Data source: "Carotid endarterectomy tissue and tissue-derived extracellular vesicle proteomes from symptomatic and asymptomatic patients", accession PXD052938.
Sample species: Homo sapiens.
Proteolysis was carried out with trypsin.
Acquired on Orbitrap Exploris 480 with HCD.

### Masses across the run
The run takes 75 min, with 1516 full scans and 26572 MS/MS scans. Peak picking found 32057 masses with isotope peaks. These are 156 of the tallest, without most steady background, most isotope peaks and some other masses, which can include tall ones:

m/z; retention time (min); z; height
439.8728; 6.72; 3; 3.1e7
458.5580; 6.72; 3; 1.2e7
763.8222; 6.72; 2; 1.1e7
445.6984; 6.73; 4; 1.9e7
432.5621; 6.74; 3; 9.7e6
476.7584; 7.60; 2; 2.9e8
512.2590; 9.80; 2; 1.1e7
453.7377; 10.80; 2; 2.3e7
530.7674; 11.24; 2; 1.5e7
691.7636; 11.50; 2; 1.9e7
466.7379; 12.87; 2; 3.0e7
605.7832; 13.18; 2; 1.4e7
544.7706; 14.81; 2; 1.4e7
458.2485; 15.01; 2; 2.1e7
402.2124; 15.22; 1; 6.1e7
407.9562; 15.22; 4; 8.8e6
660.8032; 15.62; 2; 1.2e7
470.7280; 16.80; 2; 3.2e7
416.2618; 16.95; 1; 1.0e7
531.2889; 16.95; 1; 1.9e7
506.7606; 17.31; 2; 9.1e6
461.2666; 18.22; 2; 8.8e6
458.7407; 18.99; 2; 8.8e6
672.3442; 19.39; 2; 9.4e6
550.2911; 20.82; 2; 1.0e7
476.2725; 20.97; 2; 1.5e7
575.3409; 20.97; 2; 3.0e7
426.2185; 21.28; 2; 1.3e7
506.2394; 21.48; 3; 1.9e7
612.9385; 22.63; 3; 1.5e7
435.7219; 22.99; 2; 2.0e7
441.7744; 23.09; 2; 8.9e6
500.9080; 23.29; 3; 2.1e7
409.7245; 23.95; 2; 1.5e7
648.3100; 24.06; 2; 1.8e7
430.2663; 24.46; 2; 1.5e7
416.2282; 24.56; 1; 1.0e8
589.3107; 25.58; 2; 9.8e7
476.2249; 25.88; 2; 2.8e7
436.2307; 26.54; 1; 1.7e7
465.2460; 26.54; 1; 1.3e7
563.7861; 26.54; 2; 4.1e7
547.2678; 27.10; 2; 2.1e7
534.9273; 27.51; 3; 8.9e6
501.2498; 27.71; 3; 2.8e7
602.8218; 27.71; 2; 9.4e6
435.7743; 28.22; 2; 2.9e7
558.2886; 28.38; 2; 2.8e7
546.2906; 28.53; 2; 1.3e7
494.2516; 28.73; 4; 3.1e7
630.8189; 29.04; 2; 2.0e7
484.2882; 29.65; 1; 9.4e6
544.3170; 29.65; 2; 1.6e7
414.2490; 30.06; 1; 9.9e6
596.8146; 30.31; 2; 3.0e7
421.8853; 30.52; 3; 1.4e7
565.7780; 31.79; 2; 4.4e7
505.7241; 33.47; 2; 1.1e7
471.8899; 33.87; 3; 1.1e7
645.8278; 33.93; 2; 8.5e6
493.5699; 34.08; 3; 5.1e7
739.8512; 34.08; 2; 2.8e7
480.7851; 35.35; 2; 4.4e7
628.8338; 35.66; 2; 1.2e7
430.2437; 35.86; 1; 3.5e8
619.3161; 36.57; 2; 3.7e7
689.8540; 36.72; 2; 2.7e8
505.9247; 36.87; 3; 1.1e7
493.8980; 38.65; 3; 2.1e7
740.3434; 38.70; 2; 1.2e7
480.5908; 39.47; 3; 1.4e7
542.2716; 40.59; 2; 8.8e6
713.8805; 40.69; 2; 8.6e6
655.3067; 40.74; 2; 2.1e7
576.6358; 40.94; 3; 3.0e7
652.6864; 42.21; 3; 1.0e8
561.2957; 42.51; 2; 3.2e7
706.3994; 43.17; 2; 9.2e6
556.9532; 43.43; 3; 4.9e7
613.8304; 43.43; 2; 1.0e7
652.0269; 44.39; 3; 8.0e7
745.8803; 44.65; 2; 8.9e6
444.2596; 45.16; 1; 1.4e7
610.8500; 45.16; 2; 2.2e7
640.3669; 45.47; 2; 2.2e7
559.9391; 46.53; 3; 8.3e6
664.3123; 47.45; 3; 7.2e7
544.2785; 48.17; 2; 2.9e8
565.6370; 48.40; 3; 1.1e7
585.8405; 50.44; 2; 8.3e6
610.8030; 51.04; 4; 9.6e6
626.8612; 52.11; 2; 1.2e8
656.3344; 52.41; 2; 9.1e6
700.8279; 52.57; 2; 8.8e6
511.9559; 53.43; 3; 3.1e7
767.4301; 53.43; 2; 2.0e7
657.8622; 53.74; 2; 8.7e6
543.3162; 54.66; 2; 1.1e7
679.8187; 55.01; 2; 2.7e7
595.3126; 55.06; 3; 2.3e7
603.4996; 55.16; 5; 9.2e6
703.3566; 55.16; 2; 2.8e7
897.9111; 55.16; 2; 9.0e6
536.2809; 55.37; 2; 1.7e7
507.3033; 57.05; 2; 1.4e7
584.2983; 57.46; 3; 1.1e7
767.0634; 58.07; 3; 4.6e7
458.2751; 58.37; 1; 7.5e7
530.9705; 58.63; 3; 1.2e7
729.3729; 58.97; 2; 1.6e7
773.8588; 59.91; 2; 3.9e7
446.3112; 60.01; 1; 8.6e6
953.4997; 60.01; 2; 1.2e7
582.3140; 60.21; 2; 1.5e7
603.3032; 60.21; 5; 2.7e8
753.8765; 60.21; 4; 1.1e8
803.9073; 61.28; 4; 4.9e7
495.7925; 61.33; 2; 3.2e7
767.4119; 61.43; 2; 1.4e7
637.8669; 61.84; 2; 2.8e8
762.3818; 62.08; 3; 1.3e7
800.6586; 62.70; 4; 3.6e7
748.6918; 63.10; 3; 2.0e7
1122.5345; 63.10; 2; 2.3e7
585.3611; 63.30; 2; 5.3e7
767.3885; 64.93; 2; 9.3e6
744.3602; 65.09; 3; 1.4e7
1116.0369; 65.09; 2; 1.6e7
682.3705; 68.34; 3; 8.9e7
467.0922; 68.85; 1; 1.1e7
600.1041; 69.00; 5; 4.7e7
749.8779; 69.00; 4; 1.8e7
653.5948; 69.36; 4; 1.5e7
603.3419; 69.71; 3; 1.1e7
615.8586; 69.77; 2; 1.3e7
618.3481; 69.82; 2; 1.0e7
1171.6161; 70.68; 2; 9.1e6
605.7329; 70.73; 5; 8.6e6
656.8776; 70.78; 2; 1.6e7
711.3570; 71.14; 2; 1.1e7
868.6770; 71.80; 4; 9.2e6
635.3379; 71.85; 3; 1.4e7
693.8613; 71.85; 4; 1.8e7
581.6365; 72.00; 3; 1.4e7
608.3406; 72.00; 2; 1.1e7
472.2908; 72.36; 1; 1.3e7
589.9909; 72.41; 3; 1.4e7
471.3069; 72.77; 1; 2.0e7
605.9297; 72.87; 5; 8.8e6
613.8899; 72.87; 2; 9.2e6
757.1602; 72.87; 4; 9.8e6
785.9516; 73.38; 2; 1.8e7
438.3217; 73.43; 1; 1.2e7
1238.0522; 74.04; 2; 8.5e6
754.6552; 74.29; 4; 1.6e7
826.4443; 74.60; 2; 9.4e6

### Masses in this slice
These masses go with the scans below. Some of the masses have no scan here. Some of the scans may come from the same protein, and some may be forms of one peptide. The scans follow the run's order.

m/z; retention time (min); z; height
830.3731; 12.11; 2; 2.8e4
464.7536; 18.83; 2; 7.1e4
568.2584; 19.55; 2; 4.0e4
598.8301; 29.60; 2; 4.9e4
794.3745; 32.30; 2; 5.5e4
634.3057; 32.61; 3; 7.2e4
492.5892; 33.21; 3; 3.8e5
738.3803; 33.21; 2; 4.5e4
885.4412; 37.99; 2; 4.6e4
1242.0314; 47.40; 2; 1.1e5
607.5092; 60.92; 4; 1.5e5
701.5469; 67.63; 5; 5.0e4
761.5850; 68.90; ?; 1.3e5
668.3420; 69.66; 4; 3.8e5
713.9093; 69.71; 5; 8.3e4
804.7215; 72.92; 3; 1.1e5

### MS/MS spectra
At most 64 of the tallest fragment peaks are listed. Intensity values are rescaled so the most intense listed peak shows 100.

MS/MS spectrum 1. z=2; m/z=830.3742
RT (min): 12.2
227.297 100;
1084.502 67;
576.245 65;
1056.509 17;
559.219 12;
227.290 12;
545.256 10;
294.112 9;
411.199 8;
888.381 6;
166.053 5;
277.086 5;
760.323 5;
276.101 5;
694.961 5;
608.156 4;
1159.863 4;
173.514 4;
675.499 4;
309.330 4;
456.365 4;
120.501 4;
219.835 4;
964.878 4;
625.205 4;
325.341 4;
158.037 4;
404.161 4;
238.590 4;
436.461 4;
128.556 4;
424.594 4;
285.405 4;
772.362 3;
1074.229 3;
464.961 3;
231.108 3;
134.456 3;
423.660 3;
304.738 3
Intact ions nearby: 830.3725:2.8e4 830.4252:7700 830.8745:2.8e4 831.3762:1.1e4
Putative IDs: {"SGQSEDRQPVPGQQM[Oxidation]": 0.90}
Source protein: Complement C3 (C3, P01024)
Annotation:
y1: 166.053
y2: 294.112
y5: 576.245
y7: 772.362
b7: 760.323
b8: 888.381
b10: 1084.502
y2-H2O: 276.101
y2-NH3: 277.086
y3-H2O: 404.161
y5-NH3: 559.219
a10: 1056.509
int(PGQQ): 411.199

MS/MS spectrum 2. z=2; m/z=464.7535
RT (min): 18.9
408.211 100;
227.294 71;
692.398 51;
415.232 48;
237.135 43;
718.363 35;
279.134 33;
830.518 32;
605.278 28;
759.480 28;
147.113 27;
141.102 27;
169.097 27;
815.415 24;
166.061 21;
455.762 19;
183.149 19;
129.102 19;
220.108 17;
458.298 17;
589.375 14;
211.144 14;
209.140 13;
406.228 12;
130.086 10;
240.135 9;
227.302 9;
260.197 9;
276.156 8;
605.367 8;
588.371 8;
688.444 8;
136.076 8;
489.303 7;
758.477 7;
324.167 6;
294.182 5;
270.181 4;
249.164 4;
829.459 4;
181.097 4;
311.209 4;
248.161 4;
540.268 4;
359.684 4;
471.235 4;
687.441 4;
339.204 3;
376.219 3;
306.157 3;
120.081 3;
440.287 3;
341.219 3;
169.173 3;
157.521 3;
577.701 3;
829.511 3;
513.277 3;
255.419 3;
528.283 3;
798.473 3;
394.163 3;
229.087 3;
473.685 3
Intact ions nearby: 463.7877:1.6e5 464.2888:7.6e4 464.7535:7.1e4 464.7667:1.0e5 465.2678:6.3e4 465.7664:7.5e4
Putative IDs: {"LPLAEEEK": 0.99}
Source protein: Inositol 1,4,5-triphosphate receptor associated 1 (IRAG1, Q9Y6F6)
Annotation:
y1: 147.113
y2: 276.156
y5: 605.278
y6: 718.363
y6++: 359.684
y7: 815.415
y7++: 408.211
b2: 211.144
y1-H2O: 129.102
y1-NH3: 130.086
a2: 183.149
int(PLAEE): 540.268
Probably mixed in: VHSFPTLK, charge 2, m/z 464.77; its peaks: b2 237.135, y2 260.197, b3 324.167, y4 458.298, b4 471.235, y5 605.367, y6 692.398, y7 829.459

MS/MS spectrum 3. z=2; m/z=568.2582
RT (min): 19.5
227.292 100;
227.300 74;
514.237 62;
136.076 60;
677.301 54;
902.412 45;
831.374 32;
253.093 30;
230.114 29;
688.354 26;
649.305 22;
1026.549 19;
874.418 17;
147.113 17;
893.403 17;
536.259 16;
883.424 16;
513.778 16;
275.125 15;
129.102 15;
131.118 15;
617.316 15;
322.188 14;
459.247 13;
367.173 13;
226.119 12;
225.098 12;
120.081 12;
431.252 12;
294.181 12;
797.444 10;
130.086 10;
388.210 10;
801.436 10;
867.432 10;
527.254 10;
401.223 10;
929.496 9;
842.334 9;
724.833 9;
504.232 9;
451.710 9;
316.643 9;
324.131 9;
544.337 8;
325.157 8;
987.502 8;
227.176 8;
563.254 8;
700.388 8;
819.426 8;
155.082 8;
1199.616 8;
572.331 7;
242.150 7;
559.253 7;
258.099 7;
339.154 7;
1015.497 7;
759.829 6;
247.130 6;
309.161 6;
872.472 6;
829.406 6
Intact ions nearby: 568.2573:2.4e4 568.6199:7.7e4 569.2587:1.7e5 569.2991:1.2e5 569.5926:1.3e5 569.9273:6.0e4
Putative IDs: {"DHAELM[Oxidation]EFK": 0.90}
Source protein: Inositol 1,4,5-triphosphate receptor associated 1 (IRAG1, Q9Y6F6)
Annotation:
y1: 147.113
y2: 294.181
y7: 883.424
b2: 253.093
b3: 324.131
b7: 842.334
y1-H2O: 129.102
y1-NH3: 130.086
y7-CH4SO: 819.426
a2: 225.098
precursor-CH4SO++: 536.259
precursor-H2O++: 559.253
imm(F): 120.081

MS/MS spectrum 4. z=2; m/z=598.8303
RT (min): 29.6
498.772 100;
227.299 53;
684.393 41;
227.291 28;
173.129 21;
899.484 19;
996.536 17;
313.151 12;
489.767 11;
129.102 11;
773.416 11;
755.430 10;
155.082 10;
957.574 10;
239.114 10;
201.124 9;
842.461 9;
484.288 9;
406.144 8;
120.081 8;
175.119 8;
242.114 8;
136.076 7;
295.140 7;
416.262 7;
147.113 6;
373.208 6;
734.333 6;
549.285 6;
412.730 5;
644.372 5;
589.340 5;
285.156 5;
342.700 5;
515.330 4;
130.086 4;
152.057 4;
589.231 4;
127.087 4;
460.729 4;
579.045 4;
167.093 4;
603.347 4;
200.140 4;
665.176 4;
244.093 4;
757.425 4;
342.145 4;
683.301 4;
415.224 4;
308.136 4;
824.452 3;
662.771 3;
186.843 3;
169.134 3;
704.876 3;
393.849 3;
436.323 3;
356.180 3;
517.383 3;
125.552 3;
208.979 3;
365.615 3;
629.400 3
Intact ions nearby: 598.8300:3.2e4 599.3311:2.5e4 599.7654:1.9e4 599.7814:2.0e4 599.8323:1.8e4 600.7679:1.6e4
Putative IDs: {"SLPGSAPPLTEK": 0.99}
Source protein: Inositol 1,4,5-triphosphate receptor associated 1 (IRAG1, Q9Y6F6)
Annotation:
y1: 147.113
y6: 684.393
y6++: 342.700
y7: 755.430
y8: 842.461
y9: 899.484
y10: 996.536
y10++: 498.772
b2: 201.124
y1-H2O: 129.102
y1-NH3: 130.086
y8-H2O: 824.452
y8-H2O++: 412.730
y10-H2O++: 489.767
a2: 173.129
int(PG-CO): 127.087
int(PG): 155.082
int(PGS): 242.114
int(PGSA): 313.151

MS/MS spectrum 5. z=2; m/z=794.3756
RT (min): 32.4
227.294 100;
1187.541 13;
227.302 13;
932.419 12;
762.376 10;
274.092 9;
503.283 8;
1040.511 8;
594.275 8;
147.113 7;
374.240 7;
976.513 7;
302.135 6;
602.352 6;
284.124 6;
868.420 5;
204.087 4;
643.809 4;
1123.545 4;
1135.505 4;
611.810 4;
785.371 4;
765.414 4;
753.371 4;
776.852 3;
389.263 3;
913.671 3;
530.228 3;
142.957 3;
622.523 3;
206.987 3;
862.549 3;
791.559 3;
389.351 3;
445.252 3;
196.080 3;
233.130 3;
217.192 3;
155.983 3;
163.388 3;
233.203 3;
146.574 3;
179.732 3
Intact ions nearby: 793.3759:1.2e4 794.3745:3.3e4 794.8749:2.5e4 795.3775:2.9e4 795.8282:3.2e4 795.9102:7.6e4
Putative IDs: {"ATEVM[Oxidation]M[Oxidation]QYVENLK": 0.99}
Source protein: Inositol 1,4,5-triphosphate receptor associated 1 (IRAG1, Q9Y6F6)
Annotation:
y1: 147.113
y3: 374.240
y4: 503.283
y5: 602.352
y6: 765.414
y8: 1040.511
y9: 1187.541
y9++: 594.275
y10++: 643.809
b3: 302.135
y8-CH4SO: 976.513
y9-CH4SO: 1123.545
y10-CH4SO++: 611.810
b3-H2O: 284.124
b5-H2O: 530.228
precursor-CH4SO++: 762.376
precursor-H2O++: 785.371

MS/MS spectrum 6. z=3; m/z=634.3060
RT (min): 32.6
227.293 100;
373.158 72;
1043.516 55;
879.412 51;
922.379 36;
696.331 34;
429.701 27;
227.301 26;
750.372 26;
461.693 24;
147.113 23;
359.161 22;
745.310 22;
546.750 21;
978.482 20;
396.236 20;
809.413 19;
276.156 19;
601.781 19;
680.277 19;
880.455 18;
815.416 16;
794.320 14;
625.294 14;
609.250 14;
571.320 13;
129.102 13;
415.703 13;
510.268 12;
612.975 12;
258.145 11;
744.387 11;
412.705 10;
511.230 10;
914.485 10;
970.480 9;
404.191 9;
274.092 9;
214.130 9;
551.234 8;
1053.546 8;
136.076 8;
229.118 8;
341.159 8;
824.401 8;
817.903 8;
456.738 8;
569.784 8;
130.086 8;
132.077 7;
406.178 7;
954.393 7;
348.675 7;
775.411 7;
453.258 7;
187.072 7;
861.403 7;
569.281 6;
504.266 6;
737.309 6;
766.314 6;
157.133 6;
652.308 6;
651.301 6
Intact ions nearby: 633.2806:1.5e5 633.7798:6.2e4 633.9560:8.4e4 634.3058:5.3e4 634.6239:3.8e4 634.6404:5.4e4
Putative IDs: {"HEM[Oxidation]PPHIYAIADTAYR": 0.99}
Source protein: Myosin-11 (MYH11, P35749)
Annotation:
y4: 510.268
y5: 625.294
y6: 696.331
y7: 809.413
y8: 880.455
y9: 1043.516
y13++: 744.387
y14++: 817.903
b6: 745.310
b6++: 373.158
b7++: 429.701
b8++: 511.230
b9++: 546.750
precursor-CH4SO+++: 612.975
imm(Y): 136.076

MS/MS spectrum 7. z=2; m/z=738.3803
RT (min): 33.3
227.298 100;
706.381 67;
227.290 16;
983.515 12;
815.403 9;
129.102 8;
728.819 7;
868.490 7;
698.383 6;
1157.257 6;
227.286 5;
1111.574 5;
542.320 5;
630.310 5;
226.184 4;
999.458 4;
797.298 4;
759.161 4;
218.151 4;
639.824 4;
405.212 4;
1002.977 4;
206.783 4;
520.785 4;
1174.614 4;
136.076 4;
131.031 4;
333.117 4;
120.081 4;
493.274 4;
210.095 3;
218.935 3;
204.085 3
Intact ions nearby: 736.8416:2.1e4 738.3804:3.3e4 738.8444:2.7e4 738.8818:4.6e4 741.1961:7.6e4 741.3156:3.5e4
Putative IDs: {"DVDRIVGLDQM[Oxidation]AK": 0.90}
Source protein: Myosin-11 (MYH11, P35749)
Annotation:
y2: 218.151
b6: 698.383
b8: 868.490
b9: 983.515
b10: 1111.574
y1-H2O: 129.102
precursor-CH4SO++: 706.381

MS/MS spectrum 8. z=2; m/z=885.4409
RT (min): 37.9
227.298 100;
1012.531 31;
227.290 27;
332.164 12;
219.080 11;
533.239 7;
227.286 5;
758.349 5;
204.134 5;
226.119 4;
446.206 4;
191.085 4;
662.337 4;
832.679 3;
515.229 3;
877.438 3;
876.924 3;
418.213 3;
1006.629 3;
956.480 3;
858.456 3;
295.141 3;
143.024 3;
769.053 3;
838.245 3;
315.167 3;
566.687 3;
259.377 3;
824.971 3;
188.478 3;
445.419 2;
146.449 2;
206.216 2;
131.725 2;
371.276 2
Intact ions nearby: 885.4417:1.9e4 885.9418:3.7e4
Putative IDs: {"M[Oxidation]ALNSPQPGPVESELGK": 0.99}
Source protein: Inositol 1,4,5-triphosphate receptor associated 1 (IRAG1, Q9Y6F6)
Annotation:
y2: 204.134
y6: 662.337
y8: 858.456
y10: 1012.531
b2: 219.080
b3: 332.164
b4: 446.206
b5: 533.239
b7: 758.349
b5-H2O: 515.229
a2: 191.085
a4: 418.213
precursor-NH3++: 876.924
int(LNS): 315.167

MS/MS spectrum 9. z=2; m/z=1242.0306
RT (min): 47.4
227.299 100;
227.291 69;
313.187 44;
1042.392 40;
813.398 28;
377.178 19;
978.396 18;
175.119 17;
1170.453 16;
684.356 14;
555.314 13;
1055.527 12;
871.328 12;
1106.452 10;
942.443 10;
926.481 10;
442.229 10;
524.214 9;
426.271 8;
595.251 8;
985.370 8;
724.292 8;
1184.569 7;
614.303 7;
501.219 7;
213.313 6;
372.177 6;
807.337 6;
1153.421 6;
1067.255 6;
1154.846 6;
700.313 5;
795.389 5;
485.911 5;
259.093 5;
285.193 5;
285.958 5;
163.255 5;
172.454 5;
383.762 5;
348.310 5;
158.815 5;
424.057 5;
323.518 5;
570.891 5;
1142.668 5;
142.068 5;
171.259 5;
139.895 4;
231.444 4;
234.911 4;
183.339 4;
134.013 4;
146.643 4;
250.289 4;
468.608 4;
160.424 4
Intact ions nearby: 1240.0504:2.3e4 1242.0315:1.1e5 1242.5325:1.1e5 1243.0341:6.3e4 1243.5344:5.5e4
Putative IDs: {"IAQLEEELEEEQGNM[Oxidation]EAM[Oxidation]SDR": 0.99}
Source protein: Myosin-11 (MYH11, P35749)
Annotation:
y1: 175.119
y3: 377.178
y4: 524.214
y5: 595.251
y6: 724.292
y7: 871.328
y8: 985.370
y9: 1042.392
y10: 1170.453
b3: 313.187
b4: 426.271
b5: 555.314
b6: 684.356
b7: 813.398
b8: 926.481
b9: 1055.527
b10: 1184.569
y9-CH4SO: 978.396
y10-CH4SO: 1106.452
y10-NH3: 1153.421
b7-H2O: 795.389
a3: 285.193
int(EE): 259.093
int(LEE): 372.177
int(AQLE): 442.229
int(LEEE): 501.219

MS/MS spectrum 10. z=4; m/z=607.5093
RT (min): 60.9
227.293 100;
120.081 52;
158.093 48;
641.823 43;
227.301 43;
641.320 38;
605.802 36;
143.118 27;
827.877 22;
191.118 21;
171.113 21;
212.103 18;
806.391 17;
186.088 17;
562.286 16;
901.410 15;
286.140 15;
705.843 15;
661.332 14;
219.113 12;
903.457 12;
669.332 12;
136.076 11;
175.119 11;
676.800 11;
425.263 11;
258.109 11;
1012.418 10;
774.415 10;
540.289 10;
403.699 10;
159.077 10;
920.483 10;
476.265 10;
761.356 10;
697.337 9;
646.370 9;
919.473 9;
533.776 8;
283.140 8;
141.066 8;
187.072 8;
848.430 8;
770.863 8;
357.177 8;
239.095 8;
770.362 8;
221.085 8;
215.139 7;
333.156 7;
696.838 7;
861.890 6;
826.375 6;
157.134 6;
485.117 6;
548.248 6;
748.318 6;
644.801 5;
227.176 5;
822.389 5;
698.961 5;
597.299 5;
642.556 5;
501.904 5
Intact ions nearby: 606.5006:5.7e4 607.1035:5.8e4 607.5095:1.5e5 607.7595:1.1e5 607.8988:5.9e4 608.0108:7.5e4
Putative IDs: {"NAFAC[Cysteinyl]FDEEASGFIHEDHLR": 0.90}
Source protein: Myosin regulatory light polypeptide 9 (MYL9, P24844)
Annotation:
y1: 175.119
y3: 425.263
y4: 540.289
y5: 669.332
y6: 806.391
y6++: 403.699
y7: 919.473
y8++: 533.776
y9++: 562.286
y10++: 605.802
y11++: 641.320
y12++: 705.843
y13++: 770.362
y14++: 827.877
y15++: 901.410
y16++: 1012.418
y17+++: 698.961
b2: 186.088
b3: 333.156
y12-H2O++: 696.838
y13-H2O++: 761.356
a2: 158.093
int(AS-H2O): 141.066
int(AS): 159.077
int(AF-CO): 191.118
int(AF): 219.113
int(C[Cysteinyl]FD): 485.117
imm(F): 120.081
y11++ M+1: 641.823
y12-H2O++ M+1: 697.337
y13++ M+1: 770.863
y7 M+1: 920.483

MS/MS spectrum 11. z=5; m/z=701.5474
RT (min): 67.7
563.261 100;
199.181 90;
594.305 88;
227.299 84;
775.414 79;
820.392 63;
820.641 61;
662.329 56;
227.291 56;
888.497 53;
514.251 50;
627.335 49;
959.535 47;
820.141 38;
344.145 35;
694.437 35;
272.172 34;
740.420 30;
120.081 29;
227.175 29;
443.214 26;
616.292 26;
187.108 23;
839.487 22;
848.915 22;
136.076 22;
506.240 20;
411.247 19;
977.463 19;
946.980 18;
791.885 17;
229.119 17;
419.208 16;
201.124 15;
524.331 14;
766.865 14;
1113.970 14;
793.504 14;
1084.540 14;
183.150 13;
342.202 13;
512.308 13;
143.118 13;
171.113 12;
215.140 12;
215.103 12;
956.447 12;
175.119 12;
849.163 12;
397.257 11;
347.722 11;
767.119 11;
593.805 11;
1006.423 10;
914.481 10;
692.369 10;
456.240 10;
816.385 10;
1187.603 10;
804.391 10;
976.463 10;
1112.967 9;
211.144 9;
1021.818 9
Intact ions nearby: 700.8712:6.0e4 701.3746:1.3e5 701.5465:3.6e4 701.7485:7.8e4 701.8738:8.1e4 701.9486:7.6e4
Putative IDs: {"IIDVVQDHYVDWEQDM[Oxidation]ERYPYVGILHVR": 0.90}
Source protein: LEM domain-containing protein 2 (LEMD2, Q8NC56)
Annotation:
y1: 175.119
y3: 411.247
y4: 524.331
y6: 694.437
y6++: 347.722
y7: 793.504
y7++: 397.257
y24+++: 1021.818
b2: 227.175
b3: 342.202
b23+++: 956.447
a2: 199.181
imm(Y): 136.076

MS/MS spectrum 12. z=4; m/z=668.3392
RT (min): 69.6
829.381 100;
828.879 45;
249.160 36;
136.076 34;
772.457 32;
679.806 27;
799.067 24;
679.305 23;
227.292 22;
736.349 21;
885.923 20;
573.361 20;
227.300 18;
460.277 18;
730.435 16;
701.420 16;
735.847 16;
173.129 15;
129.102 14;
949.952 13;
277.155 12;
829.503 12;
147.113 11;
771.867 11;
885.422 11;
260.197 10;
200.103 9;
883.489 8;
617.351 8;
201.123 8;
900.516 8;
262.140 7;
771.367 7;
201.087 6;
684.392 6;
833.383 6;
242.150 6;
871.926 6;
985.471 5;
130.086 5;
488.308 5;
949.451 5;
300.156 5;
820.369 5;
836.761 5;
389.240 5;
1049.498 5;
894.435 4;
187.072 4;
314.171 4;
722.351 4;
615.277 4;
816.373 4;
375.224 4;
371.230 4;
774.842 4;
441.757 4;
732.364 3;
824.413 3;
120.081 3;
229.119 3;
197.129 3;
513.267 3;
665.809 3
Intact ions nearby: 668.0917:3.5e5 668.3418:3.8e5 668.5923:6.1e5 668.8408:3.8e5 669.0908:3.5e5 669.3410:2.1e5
Putative IDs: {"KLEGDASDFHEQIADLQAQIAELK selected as M+1": 0.85}
Source protein: Myosin-11 (MYH11, P35749)
Annotation:
y1: 147.113
y2: 260.197
y3: 389.240
y4: 460.277
y5: 573.361
y6: 701.420
y7: 772.457
y8: 900.516
b3: 371.230
b8: 816.373
b11++: 615.277
b12++: 679.305
b13++: 735.847
b14++: 771.367
b15++: 828.879
b16++: 885.422
b17++: 949.451
y1-H2O: 129.102
y1-NH3: 130.086
y6-NH3: 684.392
y8-NH3: 883.489
y8-H2O++: 441.757
b15-NH3++: 820.369
int(LEG): 300.156
int(IAE): 314.171
imm(F): 120.081
b12++ M+1: 679.806
b13++ M+1: 736.349
b14++ M+1: 771.867
b15++ M+1: 829.381
b16++ M+1: 885.923
b17++ M+1: 949.952

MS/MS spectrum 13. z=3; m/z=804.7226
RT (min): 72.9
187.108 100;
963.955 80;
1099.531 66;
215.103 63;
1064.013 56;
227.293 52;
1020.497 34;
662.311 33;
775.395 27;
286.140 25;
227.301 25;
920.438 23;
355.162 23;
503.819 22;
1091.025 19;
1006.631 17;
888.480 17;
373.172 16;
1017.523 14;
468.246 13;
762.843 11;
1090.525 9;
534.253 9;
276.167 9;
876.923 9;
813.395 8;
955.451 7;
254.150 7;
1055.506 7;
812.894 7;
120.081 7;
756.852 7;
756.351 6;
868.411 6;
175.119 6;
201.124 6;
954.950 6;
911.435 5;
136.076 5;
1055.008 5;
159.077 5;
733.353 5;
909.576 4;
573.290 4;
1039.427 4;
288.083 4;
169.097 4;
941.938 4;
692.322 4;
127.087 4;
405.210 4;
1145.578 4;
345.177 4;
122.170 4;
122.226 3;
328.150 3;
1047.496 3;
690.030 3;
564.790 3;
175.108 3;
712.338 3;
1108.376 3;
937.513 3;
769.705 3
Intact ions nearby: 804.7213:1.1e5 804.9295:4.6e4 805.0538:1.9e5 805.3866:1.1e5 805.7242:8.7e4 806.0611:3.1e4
Putative IDs: {"DVASLSSQLQDTQELLQEETR with a sodium ion in place of a proton (+21.982 Da); the site is not settled": 0.90}
Source protein: Myosin-11 (MYH11, P35749)
Annotation:
y1: 175.119
y2: 276.167
y3: 405.210
y4: 534.253
y5: 662.311
y6: 775.395
y7: 888.480
y8: 1017.523
y9: 1145.578
y11++: 692.322
y12++: 756.351
y13++: 812.894
y14++: 876.923
y15++: 920.438
y16++: 963.955
y17++: 1020.497
y18++: 1064.013
y19++: 1099.531
y19+++: 733.353
b2: 215.103
b3: 286.140
b4: 373.172
b6: 573.290
y14-NH3++: 868.411
y15-H2O++: 911.435
y16-H2O++: 954.950
y16-NH3++: 955.451
y18-H2O++: 1055.008
y18-NH3++: 1055.506
y19-H2O++: 1090.525
y19-NH3++: 1091.025
b4-H2O: 355.162
b5-H2O: 468.246
a2: 187.108
a4: 345.177
int(AS): 159.077
int(SL): 201.124
y12++ M+1: 756.852
y13++ M+1: 813.395

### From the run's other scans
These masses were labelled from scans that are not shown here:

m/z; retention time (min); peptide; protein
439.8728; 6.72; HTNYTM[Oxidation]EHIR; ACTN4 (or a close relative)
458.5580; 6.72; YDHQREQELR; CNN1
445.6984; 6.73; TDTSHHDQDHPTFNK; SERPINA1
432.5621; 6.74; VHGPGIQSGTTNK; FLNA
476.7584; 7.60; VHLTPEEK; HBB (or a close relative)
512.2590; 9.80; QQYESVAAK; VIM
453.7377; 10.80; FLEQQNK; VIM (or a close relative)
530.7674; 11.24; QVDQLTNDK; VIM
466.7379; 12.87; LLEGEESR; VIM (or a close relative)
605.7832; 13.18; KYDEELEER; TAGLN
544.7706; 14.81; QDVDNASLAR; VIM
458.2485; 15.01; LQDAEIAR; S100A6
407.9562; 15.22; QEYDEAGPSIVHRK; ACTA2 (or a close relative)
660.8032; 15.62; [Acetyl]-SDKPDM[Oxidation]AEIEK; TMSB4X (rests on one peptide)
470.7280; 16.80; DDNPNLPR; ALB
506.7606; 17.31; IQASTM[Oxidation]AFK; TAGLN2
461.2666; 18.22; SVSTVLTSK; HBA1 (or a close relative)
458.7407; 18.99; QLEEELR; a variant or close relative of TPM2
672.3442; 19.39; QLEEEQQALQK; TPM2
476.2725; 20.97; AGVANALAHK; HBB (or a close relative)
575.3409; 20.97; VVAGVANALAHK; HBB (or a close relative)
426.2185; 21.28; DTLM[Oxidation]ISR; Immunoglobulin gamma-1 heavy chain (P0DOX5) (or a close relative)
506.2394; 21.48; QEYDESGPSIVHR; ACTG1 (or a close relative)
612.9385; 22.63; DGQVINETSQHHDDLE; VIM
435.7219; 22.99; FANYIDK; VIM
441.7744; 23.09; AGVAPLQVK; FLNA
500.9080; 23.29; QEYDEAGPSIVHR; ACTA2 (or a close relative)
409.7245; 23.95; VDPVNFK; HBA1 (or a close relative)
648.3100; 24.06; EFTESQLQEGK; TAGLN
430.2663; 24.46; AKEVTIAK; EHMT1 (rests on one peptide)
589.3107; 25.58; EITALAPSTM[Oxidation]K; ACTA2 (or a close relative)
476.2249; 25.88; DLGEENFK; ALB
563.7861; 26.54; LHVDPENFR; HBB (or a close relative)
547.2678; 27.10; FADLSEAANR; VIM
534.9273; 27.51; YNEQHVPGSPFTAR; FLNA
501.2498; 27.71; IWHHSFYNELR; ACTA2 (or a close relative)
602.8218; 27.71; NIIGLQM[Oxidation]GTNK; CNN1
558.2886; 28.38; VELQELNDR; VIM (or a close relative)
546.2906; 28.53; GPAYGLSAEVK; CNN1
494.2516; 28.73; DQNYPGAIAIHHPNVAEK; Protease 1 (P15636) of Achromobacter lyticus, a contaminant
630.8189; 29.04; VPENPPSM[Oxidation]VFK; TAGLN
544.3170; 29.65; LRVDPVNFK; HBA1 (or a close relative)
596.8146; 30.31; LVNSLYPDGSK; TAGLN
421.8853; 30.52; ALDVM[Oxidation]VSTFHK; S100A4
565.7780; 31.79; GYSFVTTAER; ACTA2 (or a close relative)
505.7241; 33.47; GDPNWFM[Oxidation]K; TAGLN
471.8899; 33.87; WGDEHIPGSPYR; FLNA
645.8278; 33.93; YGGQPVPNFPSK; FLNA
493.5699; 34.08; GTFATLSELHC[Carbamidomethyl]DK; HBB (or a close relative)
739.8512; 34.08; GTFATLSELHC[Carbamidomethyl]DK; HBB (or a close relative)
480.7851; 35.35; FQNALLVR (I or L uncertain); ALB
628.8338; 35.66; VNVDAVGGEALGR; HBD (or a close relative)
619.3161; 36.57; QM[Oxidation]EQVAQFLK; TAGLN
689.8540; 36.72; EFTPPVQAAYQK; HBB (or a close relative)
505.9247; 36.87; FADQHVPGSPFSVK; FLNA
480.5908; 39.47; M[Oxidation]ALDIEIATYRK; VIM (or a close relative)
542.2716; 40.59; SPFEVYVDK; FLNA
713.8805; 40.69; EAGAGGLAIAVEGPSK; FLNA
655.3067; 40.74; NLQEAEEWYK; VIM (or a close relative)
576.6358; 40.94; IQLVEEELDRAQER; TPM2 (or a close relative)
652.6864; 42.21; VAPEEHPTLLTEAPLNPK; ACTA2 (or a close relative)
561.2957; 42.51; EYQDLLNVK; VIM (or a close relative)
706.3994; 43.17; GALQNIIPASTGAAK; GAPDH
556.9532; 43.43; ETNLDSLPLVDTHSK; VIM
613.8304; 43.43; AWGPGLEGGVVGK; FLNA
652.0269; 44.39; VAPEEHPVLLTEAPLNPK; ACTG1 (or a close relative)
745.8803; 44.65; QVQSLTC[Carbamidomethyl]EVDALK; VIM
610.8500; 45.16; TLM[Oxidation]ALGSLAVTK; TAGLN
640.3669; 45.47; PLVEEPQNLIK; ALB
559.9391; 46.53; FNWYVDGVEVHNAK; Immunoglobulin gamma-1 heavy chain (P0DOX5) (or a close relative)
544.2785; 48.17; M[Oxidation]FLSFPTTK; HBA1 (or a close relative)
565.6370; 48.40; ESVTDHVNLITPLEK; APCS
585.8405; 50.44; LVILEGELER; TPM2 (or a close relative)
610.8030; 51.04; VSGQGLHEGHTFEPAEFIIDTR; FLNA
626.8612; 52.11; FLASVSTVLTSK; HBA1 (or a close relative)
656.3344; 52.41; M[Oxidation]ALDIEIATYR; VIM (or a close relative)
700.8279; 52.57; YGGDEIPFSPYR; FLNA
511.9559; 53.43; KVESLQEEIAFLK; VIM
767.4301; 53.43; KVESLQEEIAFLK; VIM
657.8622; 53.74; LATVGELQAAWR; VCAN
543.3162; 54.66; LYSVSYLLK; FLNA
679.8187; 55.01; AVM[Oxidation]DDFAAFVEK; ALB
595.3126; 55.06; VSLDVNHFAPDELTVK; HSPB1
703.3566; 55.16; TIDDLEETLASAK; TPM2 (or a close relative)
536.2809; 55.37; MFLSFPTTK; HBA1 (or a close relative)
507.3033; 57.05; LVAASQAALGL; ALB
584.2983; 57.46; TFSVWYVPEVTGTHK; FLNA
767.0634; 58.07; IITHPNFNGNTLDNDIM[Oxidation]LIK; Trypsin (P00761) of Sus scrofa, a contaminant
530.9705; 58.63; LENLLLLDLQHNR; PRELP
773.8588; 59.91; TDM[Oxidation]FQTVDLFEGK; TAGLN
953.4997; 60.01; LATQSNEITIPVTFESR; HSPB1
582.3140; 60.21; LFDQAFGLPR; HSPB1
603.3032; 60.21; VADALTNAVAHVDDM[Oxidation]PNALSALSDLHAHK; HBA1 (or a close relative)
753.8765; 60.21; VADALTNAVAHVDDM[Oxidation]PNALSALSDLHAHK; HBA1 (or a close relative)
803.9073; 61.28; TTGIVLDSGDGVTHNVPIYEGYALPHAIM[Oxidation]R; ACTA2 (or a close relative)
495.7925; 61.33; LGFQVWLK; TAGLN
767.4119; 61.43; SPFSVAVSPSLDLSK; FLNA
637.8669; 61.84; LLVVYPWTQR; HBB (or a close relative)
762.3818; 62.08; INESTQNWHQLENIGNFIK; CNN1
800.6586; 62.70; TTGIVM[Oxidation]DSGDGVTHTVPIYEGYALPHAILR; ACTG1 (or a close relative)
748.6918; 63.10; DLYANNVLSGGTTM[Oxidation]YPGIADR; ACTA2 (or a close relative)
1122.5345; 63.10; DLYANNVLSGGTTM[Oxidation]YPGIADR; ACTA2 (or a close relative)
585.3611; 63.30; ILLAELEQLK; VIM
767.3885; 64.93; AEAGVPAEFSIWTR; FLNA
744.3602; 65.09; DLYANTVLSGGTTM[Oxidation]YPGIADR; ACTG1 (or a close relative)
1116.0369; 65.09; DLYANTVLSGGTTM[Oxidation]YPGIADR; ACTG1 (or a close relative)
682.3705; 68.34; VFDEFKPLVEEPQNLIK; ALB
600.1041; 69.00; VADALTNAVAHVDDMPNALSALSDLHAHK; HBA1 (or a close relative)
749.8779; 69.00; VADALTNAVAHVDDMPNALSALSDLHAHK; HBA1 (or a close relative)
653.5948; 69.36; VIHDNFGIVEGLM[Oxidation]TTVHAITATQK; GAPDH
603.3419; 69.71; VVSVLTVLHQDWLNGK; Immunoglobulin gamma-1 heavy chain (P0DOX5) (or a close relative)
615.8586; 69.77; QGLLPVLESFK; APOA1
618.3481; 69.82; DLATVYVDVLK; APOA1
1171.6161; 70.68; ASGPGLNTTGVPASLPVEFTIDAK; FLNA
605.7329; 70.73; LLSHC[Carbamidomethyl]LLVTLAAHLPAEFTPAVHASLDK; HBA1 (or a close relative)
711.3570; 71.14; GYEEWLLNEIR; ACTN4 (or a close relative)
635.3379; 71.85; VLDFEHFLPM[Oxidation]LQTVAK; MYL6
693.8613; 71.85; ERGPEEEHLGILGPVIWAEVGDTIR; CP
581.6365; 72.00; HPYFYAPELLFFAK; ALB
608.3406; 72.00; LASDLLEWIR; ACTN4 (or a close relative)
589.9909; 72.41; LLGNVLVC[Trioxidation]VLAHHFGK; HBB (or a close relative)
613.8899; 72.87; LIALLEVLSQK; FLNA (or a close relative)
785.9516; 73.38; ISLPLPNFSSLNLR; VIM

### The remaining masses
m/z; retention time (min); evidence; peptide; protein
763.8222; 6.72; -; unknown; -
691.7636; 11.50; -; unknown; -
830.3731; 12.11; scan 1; SGQSEDRQPVPGQQM[Oxidation]; C3
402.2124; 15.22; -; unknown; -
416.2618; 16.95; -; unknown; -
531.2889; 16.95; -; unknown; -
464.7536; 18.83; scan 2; LPLAEEEK; IRAG1
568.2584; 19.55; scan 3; DHAELM[Oxidation]EFK; IRAG1
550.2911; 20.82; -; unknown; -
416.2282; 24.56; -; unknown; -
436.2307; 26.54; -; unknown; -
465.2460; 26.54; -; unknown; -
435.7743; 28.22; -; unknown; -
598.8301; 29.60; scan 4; SLPGSAPPLTEK; IRAG1
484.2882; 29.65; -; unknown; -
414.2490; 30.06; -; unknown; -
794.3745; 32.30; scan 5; ATEVM[Oxidation]M[Oxidation]QYVENLK; IRAG1
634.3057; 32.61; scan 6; HEM[Oxidation]PPHIYAIADTAYR; MYH11
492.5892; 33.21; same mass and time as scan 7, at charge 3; DVDRIVGLDQM[Oxidation]AK; MYH11
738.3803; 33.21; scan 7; DVDRIVGLDQM[Oxidation]AK; MYH11
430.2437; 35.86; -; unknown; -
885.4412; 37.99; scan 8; M[Oxidation]ALNSPQPGPVESELGK; IRAG1
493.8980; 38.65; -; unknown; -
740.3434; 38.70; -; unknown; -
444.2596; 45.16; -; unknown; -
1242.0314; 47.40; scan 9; IAQLEEELEEEQGNM[Oxidation]EAM[Oxidation]SDR; MYH11
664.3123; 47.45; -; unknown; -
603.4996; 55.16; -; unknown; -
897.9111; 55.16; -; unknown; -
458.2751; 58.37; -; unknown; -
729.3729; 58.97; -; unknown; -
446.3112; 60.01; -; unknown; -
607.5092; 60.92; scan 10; NAFAC[Cysteinyl]FDEEASGFIHEDHLR; MYL9
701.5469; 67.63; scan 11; IIDVVQDHYVDWEQDM[Oxidation]ERYPYVGILHVR; LEMD2
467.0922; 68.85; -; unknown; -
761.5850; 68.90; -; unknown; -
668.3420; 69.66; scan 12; KLEGDASDFHEQIADLQAQIAELK selected as M+1; MYH11
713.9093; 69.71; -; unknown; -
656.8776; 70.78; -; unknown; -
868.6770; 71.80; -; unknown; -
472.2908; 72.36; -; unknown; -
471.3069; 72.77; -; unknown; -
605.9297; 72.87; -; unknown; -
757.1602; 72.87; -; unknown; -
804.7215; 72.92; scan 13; DVASLSSQLQDTQELLQEETR with a sodium ion in place of a proton (+21.982 Da); the site is not settled; MYH11
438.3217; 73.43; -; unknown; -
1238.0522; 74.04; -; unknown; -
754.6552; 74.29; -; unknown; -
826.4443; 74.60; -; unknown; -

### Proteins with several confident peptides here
- Scans 2, 3, 4, 5 and 8: 5 peptides of Inositol 1,4,5-triphosphate receptor associated 1 (IRAG1, Q9Y6F6). These scans cover residues 308-324, 405-412, 512-523, 624-636 and 642-650 of its 904 residues.
- Scans 6, 7, 9, 12 and 13: 5 peptides of Myosin-11 (MYH11, P35749). These scans cover residues 148-163, 621-633, 1059-1082, 1309-1329 and 1738-1758 of its 1972 residues.